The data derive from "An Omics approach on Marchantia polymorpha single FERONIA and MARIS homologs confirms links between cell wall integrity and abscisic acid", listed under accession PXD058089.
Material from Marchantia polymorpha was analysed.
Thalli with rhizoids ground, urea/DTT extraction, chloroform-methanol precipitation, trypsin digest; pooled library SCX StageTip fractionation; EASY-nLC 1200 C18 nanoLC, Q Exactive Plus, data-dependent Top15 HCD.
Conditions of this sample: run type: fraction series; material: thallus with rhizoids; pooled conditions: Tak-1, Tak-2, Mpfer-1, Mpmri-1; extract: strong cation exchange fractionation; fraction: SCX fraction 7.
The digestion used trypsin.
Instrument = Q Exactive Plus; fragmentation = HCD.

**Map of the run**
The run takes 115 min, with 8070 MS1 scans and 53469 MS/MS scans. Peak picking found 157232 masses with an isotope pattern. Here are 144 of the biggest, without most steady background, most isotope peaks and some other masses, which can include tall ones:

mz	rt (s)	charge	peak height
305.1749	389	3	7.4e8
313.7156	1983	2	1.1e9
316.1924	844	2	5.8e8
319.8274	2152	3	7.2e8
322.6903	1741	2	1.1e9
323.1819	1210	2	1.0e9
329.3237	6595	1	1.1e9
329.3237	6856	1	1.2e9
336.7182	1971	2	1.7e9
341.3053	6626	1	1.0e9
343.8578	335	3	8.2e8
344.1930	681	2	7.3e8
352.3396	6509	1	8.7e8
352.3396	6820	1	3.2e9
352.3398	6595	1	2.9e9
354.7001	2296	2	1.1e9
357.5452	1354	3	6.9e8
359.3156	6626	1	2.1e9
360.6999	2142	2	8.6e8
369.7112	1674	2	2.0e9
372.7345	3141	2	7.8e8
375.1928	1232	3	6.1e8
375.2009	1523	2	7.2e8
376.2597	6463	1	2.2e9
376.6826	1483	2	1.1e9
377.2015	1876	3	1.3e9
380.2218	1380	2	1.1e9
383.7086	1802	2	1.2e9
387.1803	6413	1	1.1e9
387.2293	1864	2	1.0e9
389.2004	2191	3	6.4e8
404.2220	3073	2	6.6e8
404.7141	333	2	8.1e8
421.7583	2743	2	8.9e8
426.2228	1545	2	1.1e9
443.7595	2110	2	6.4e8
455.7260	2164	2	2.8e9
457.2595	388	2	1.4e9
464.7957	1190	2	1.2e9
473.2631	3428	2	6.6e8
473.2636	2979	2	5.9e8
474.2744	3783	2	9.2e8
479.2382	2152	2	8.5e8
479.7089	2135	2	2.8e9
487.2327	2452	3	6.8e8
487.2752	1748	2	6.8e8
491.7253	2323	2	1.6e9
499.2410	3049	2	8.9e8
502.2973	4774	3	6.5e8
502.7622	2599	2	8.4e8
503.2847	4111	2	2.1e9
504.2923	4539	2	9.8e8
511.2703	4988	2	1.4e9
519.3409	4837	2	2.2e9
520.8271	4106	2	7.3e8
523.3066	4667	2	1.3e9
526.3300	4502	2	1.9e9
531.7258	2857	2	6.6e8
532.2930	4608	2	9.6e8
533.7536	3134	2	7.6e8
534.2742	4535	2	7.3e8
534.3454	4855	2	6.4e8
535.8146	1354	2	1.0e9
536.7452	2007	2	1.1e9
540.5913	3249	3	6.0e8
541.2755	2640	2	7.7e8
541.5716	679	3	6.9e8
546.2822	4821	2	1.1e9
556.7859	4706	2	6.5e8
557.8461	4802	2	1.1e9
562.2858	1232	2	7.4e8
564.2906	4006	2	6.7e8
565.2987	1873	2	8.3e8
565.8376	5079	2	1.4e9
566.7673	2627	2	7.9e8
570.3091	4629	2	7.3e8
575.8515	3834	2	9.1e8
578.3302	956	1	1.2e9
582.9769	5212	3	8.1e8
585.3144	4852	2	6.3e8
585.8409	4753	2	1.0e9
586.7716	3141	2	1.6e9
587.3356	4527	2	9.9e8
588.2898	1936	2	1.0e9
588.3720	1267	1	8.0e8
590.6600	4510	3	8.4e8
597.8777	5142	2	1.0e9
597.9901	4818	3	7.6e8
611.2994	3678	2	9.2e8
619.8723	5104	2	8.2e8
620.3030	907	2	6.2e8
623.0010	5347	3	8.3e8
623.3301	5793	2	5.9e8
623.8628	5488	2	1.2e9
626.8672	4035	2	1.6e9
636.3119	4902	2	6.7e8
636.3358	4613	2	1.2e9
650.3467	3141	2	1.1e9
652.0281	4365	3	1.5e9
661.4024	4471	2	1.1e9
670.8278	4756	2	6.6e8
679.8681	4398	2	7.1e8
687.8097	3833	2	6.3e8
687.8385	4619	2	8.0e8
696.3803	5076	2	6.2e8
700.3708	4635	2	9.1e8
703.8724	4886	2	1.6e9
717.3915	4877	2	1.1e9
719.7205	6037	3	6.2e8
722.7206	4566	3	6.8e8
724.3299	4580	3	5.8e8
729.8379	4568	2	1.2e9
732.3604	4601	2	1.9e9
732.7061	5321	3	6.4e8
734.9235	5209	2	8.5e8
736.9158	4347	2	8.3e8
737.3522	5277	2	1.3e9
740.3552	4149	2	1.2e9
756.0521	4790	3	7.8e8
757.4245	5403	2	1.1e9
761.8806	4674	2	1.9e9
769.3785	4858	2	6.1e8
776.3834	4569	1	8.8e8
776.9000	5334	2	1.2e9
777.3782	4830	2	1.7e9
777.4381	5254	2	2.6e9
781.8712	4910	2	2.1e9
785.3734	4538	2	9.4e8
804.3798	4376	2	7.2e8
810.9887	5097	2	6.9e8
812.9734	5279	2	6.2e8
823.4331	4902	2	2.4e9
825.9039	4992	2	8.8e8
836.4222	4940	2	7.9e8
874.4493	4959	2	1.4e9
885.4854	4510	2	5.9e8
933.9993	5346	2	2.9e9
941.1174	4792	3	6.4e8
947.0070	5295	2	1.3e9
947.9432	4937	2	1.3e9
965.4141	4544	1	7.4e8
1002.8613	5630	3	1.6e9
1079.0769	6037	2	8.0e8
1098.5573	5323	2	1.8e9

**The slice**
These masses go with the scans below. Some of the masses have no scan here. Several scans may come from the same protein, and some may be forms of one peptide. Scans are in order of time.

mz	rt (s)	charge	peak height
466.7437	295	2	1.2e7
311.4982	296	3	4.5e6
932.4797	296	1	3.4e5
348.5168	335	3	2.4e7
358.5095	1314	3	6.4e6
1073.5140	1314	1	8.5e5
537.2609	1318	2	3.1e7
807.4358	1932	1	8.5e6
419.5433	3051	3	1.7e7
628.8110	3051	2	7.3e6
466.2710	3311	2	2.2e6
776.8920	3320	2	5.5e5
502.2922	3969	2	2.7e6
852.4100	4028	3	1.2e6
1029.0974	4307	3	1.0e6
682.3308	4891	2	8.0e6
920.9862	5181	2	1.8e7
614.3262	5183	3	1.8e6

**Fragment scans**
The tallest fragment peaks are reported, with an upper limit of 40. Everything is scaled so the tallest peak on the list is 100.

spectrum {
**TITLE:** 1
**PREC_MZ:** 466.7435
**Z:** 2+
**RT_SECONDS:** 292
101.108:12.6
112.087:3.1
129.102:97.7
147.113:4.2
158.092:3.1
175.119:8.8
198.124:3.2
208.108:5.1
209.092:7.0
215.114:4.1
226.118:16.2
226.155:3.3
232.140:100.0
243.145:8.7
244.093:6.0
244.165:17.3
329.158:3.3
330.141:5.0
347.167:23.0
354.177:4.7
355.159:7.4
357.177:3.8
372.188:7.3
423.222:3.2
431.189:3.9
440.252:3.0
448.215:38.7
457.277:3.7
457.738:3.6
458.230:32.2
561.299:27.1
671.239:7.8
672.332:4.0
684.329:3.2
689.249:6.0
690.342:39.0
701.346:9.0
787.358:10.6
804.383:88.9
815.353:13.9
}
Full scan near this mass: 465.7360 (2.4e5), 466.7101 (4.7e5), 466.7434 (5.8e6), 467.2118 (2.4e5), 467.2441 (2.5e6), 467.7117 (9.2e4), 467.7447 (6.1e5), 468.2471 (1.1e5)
Potential peptides:
  KNEITN(deam)GR, probability 0.99
Marked peaks: 101.108 = a1, 112.087 = imm. R-NH3, 158.092 = y1-NH3, 175.119 = y1, 215.114 = y2-NH3, 226.118 = b2-NH3, 232.140 = y2, 243.145 = b2, 244.093 = int NE, 329.158 = y3-H2O, 330.141 = y3-NH3, 347.167 = y3, 354.177 = b3-H2O, 355.159 = b3-NH3, 357.177 = int NEI, 372.188 = b3, 431.189 = y4-NH3, 448.215 = y4, 457.738 = prec-H2O²⁺, 458.230 = prec-NH3²⁺, 561.299 = y5, 672.332 = y6-H2O, 690.342 = y6, 701.346 = b6, 787.358 = y7-NH3, 804.383 = y7

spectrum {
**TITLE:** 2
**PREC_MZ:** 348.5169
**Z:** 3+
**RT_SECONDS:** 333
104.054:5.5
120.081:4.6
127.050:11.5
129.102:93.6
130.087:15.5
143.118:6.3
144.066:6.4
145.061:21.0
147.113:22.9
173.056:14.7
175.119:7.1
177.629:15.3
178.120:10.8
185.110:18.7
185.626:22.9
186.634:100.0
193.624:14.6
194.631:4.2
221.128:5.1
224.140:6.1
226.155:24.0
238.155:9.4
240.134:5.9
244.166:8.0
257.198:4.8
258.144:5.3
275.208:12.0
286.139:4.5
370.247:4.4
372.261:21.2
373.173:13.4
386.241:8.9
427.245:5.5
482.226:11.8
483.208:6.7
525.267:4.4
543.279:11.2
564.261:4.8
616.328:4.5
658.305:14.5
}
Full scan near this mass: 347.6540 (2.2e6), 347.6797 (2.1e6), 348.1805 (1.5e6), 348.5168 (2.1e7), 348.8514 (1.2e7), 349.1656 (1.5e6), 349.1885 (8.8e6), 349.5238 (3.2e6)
Potential peptides: no reliable match

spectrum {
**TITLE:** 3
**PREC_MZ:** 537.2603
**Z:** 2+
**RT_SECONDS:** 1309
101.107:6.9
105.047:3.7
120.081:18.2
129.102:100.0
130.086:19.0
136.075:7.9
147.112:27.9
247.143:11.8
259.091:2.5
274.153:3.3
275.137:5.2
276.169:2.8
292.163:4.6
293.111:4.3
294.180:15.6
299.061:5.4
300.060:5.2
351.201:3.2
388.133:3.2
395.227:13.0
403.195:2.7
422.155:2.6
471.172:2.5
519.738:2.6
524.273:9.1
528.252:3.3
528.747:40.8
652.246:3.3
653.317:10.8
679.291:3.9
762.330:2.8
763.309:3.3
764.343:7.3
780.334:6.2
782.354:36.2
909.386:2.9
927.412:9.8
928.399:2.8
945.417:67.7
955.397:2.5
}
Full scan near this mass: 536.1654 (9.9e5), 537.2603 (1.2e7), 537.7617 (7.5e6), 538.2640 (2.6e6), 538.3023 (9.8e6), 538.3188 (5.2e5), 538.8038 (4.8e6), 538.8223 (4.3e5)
Potential peptides:
  KYEEETFK, probability 0.99
Marked peaks: 101.107 = a1, 120.081 = imm. F, 129.102 = y1-H2O, 130.086 = y1-NH3, 136.075 = imm. Y, 147.112 = y1, 259.091 = int EE, 274.153 = b2-H2O, 275.137 = b2-NH3, 276.169 = y2-H2O, 292.163 = b2, 293.111 = int YE, 294.180 = y2, 388.133 = int EEE, 395.227 = y3, 403.195 = b3-H2O, 422.155 = int YEE, 524.273 = y4, 528.252 = prec-H2O²⁺, 528.747 = prec-NH3²⁺, 653.317 = y5, 679.291 = b5, 762.330 = b6-H2O, 763.309 = b6-NH3, 764.343 = y6-H2O, 780.334 = b6, 782.354 = y6, 927.412 = b7, 928.399 = y7-NH3, 945.417 = y7

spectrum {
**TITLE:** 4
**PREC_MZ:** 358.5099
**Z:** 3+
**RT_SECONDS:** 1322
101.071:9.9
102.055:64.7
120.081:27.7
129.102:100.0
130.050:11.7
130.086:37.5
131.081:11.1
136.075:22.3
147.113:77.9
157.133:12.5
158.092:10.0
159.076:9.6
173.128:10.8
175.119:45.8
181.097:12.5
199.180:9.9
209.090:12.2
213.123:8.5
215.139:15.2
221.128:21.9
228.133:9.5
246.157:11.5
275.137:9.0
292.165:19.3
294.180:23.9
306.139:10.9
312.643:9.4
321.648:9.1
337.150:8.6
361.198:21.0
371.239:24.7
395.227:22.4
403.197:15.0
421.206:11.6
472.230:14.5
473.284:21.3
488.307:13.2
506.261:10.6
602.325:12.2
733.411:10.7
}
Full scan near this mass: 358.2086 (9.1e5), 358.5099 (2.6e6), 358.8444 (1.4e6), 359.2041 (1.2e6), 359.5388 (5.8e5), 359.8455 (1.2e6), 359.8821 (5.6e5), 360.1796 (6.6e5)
Same neutral mass as scan 3, in a different charge state and at about the same time. The peaks in common include that scan's b2, y1, y2 and y3.
Potential peptides:
  KYEEETFK, probability 0.99
Marked peaks: 102.055 = imm. E, 120.081 = imm. F, 129.102 = y1-H2O, 130.086 = y1-NH3, 136.075 = imm. Y, 147.113 = y1, 275.137 = b2-NH3, 292.165 = b2, 294.180 = y2, 395.227 = y3, 403.197 = b3-H2O, 421.206 = b3, 506.261 = y4-H2O

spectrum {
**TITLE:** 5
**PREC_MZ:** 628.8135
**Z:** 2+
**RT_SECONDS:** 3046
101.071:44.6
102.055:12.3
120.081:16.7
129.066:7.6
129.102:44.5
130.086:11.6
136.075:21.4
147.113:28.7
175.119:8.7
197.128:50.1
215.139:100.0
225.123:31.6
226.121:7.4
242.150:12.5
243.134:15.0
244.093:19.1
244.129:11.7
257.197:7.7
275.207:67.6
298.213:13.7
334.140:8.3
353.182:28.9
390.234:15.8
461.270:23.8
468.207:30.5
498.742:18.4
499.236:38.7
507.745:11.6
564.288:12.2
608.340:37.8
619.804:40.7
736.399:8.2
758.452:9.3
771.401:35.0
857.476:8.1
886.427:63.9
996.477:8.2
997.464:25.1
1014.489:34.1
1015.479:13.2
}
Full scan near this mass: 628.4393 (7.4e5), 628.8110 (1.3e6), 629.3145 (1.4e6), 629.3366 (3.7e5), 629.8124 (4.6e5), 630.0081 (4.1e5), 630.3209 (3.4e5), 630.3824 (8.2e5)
Potential peptides:
  ELQDYFADKK, probability 0.99
Marked peaks: 101.071 = imm. Q, 102.055 = a1, 120.081 = imm. F, 129.102 = y1-H2O, 130.086 = y1-NH3, 136.075 = imm. Y, 147.113 = y1, 215.139 = a2, 225.123 = b2-H2O, 242.150 = int LQ, 243.134 = b2, 244.093 = int QD, 244.129 = int DK, 257.197 = y2-H2O, 275.207 = y2, 334.140 = int FAD, 353.182 = b3-H2O, 390.234 = y3, 461.270 = y4, 468.207 = b4-H2O, 498.742 = y8-H2O²⁺, 499.236 = y8-NH3²⁺, 507.745 = y8²⁺, 564.288 = y9²⁺, 608.340 = y5, 619.804 = prec-H2O²⁺, 771.401 = y6, 886.427 = y7, 996.477 = y8-H2O, 997.464 = y8-NH3, 1014.489 = y8

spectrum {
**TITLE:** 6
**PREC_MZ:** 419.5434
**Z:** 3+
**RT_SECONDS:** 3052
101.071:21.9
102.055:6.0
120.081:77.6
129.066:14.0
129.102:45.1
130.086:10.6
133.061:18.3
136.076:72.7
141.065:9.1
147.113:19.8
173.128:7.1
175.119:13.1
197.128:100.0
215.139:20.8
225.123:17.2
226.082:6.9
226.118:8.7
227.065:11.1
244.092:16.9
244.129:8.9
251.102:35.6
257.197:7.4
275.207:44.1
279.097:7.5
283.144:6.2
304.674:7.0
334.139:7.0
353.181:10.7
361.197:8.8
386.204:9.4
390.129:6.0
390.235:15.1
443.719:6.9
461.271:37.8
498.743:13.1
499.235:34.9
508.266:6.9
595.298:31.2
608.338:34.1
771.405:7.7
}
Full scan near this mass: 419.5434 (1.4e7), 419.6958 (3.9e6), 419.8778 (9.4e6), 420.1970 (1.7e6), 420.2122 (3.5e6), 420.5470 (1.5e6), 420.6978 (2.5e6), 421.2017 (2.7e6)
Same neutral mass as scan 5, in a different charge state and at about the same time. The peaks in common include scan 5's y1, y2, y3, y4, y5 and y6.
Potential peptides:
  ELQDYFADKK, probability 0.99
Marked peaks: 101.071 = imm. Q, 102.055 = a1, 120.081 = imm. F, 129.102 = y1-H2O, 130.086 = y1-NH3, 136.076 = imm. Y, 147.113 = y1, 215.139 = a2, 225.123 = b2-H2O, 244.092 = int QD, 244.129 = int DK, 251.102 = int DY-CO, 257.197 = y2-H2O, 275.207 = y2, 279.097 = int DY, 304.674 = y5²⁺, 334.139 = int FAD, 353.181 = b3-H2O, 386.204 = y6²⁺, 390.235 = y3, 443.719 = y7²⁺, 461.271 = y4, 498.743 = y8-H2O²⁺, 499.235 = y8-NH3²⁺, 608.338 = y5, 771.405 = y6

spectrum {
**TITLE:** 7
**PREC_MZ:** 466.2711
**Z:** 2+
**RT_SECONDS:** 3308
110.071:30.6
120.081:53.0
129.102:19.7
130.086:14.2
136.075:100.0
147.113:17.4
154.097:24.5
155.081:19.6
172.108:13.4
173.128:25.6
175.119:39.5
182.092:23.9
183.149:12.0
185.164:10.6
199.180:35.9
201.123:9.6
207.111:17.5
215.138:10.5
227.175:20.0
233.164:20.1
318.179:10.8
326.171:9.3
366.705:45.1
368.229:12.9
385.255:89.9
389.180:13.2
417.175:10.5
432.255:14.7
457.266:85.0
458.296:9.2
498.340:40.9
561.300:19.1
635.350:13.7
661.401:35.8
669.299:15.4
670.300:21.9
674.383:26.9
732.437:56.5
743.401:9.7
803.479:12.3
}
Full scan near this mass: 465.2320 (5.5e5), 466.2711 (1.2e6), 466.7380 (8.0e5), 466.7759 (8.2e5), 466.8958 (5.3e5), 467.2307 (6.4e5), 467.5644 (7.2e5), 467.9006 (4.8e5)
Potential peptides:
  QAAYLPIR, probability 0.99
Marked peaks: 136.075 = imm. Y, 172.108 = a2, 175.119 = y1, 182.092 = b2-H2O, 368.229 = y3-NH3, 385.255 = y3, 417.175 = b4-NH3, 457.266 = prec-H2O²⁺, 498.340 = y4, 661.401 = y5, 732.437 = y6, 803.479 = y7

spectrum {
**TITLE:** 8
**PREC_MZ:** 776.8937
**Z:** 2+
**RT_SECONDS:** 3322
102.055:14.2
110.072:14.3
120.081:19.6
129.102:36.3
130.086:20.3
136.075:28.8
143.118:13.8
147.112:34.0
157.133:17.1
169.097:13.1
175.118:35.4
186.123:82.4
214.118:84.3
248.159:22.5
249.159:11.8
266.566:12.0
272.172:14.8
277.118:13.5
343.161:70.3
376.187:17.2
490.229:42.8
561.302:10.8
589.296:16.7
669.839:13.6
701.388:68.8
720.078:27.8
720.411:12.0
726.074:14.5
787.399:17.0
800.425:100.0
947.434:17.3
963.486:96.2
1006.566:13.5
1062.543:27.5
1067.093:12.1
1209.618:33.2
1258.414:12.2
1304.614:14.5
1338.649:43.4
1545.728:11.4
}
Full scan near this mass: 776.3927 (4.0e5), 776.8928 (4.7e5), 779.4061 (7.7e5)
Potential peptides:
  NVEFVYPSRPDTK at M+1, probability 0.99
Marked peaks: 102.055 = imm. E, 120.081 = imm. F, 129.102 = y1-H2O, 130.086 = y1-NH3, 136.075 = imm. Y, 147.112 = y1, 186.123 = a2, 214.118 = b2, 248.159 = y2, 277.118 = int EF, 343.161 = b3, 376.187 = int VEF, 490.229 = b4, 561.302 = a5, 589.296 = b5, 669.839 = y11²⁺, 800.425 = y7, 963.486 = y8, 1062.543 = y9, 1209.618 = y10, 1304.614 = b11, 1338.649 = y11

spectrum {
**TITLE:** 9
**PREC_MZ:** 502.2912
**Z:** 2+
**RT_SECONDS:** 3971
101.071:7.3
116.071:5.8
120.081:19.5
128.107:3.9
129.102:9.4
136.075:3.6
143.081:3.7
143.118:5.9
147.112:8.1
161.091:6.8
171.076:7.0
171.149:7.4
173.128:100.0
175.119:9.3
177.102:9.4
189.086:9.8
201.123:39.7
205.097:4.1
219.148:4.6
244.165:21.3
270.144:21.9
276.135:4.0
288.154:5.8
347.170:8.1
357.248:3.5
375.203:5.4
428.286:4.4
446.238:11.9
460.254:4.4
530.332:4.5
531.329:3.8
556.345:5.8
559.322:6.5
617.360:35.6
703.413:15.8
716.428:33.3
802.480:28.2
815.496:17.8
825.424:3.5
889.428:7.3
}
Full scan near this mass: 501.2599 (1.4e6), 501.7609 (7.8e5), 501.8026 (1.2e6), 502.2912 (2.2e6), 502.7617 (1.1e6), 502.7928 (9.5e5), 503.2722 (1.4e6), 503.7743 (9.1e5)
Potential peptides:
  STVVSLIER, probability 0.80
  STVVSLLER, probability 0.20
Marked peaks for the leading candidate: 161.091 = a2, 171.076 = b2-H2O, 175.119 = y1, 189.086 = b2, 270.144 = b3-H2O, 288.154 = b3, 530.332 = y4, 617.360 = y5, 716.428 = y6, 815.496 = y7

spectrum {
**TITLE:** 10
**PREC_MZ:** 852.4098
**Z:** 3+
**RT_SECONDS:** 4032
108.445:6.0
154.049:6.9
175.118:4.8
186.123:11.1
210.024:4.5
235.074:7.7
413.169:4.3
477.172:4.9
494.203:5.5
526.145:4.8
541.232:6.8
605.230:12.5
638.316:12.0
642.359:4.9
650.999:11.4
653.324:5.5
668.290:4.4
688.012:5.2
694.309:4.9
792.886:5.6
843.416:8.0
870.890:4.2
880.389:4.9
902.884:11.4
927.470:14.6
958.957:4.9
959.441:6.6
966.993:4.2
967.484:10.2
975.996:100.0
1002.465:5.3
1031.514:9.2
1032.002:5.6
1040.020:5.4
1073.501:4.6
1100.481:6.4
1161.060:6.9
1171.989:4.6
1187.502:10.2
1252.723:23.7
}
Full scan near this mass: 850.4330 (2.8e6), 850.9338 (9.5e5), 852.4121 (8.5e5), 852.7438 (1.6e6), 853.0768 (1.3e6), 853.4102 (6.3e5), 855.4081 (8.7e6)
Potential peptides:
  SM(ox)GGQQPPASAEDGEDVAITLGRPR, probability 0.90
Marked peaks: 175.118 = y1, 235.074 = b2, 477.172 = b5, 541.232 = b6-CH4SO, 605.230 = b6, 642.359 = y12²⁺, 843.416 = y16²⁺, 927.470 = y18²⁺, 966.993 = y19-H2O²⁺, 967.484 = y19-NH3²⁺, 975.996 = y19²⁺, 1031.514 = y20-NH3²⁺, 1040.020 = y20²⁺, 1161.060 = y23²⁺

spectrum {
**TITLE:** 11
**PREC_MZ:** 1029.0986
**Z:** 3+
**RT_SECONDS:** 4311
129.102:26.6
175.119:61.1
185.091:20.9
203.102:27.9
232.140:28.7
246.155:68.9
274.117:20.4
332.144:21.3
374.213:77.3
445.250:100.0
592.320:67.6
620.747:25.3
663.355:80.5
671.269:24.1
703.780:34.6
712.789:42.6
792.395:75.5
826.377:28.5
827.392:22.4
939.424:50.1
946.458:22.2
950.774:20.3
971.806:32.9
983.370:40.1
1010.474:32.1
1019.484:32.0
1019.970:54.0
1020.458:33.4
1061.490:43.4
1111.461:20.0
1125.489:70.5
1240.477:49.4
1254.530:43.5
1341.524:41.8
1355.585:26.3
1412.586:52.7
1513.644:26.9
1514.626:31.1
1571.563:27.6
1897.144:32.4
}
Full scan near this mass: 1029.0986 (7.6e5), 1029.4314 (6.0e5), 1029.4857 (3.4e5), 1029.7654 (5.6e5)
Potential peptides:
  SWEAHQEDQETTETGTEDAM(ox)EAFAQAR at M+1, probability 0.99
Marked peaks: 175.119 = y1, 185.091 = int TT-H2O, 203.102 = int TT, 246.155 = y2, 274.117 = b2, 332.144 = int ETT, 374.213 = y3, 445.250 = y4, 592.320 = y5, 620.747 = b10²⁺, 663.355 = y6, 671.269 = b11²⁺, 712.789 = b12-H2O²⁺, 792.395 = y7, 939.424 = y8, 983.370 = b8, 1010.474 = y9, 1061.490 = y10-CH4SO, 1111.461 = b9, 1125.489 = y10, 1240.477 = b10, 1254.530 = y11, 1341.524 = b11, 1355.585 = y12, 1412.586 = y13, 1513.644 = y14

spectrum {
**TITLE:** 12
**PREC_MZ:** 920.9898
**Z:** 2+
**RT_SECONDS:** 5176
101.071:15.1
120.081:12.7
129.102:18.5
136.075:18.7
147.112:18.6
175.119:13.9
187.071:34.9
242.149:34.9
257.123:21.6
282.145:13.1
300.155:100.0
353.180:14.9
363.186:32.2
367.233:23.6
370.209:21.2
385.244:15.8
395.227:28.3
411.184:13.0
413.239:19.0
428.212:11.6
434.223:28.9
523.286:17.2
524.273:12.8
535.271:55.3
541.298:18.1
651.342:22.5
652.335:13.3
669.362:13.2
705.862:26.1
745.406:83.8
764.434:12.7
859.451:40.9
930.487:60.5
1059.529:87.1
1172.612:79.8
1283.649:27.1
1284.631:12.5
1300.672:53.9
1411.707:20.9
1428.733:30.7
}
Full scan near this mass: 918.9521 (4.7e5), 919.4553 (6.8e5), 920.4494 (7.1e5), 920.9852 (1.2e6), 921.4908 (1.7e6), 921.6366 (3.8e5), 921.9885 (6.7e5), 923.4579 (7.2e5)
Potential peptides:
  EGLLQQLEANPITASEK, probability 0.99
Marked peaks: 101.071 = imm. Q, 129.102 = y1-H2O, 147.112 = y1, 187.071 = b2, 242.149 = int LQ, 257.123 = int QQ, 282.145 = b3-H2O, 300.155 = b3, 363.186 = y3, 370.209 = int LQQ, 385.244 = a4, 395.227 = b4-H2O, 413.239 = b4, 428.212 = int LEAN, 434.223 = y4, 523.286 = b5-H2O, 524.273 = b5-NH3, 535.271 = y5, 541.298 = b5, 651.342 = b6-H2O, 652.335 = b6-NH3, 669.362 = b6, 705.862 = y13-H2O²⁺, 745.406 = y7, 764.434 = b7-H2O, 859.451 = y8, 930.487 = y9, 1059.529 = y10, 1172.612 = y11, 1283.649 = y12-NH3, 1300.672 = y12, 1411.707 = y13-NH3, 1428.733 = y13

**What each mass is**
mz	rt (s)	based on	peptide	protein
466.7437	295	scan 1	KNEITN(deam)GR	Uncharacterized protein (A0A176WR26)
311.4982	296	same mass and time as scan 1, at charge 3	KNEITN(deam)GR	Uncharacterized protein (A0A176WR26)
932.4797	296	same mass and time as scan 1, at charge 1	KNEITN(deam)GR	Uncharacterized protein (A0A176WR26)
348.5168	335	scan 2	unknown	-
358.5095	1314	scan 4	KYEEETFK	Uncharacterized protein (A0A176WR26)
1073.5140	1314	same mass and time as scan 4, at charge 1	KYEEETFK	Uncharacterized protein (A0A176WR26)
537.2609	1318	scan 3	KYEEETFK	Uncharacterized protein (A0A176WR26)
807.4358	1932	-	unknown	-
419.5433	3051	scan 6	ELQDYFADKK	Uncharacterized protein (A0A176WR26)
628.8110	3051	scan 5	ELQDYFADKK	Uncharacterized protein (A0A176WR26)
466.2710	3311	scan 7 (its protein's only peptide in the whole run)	QAAYLPIR	AAA+ ATPase domain-containing protein (A0AAF6ALW4) (rests on one peptide)
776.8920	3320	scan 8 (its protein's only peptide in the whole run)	NVEFVYPSRPDTK at M+1	Uncharacterized protein (A0AAF6AZU5) (rests on one peptide)
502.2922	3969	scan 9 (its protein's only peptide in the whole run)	STVVSLIER (I or L uncertain)	Uncharacterized protein (A0AAF6AZU5) (rests on one peptide)
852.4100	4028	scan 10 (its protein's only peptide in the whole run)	SM(ox)GGQQPPASAEDGEDVAITLGRPR	Cation-chloride cotransporter 1 (A0A176WPU5) (rests on one peptide)
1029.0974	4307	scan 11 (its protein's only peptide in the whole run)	SWEAHQEDQETTETGTEDAM(ox)EAFAQAR at M+1	Cation-chloride cotransporter 1 (A0A176WPU5) (rests on one peptide)
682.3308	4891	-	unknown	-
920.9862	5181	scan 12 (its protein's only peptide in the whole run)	EGLLQQLEANPITASEK	Uncharacterized protein (A0A176WKF4) (rests on one peptide)
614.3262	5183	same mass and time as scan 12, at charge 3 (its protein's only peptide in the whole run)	EGLLQQLEANPITASEK	Uncharacterized protein (A0A176WKF4) (rests on one peptide)

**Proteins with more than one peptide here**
- Scans 1, 3, 4, 5 and 6: 3 peptides of Uncharacterized protein (AXG93_1864s1100, A0A176WR26). These scans cover residues 84-100 and 109-116 of its 230 residues.
- Scans 8 and 9: 2 peptides of Uncharacterized protein (Mp_3g11830, A0AAF6AZU5). These scans cover residues 414-426 and 452-460 of its 1309 residues.
- Scans 10 and 11: 2 peptides of Cation-chloride cotransporter 1 (AXG93_1054s1000, A0A176WPU5). These scans cover residues 128-152 and 899-925 of its 1024 residues.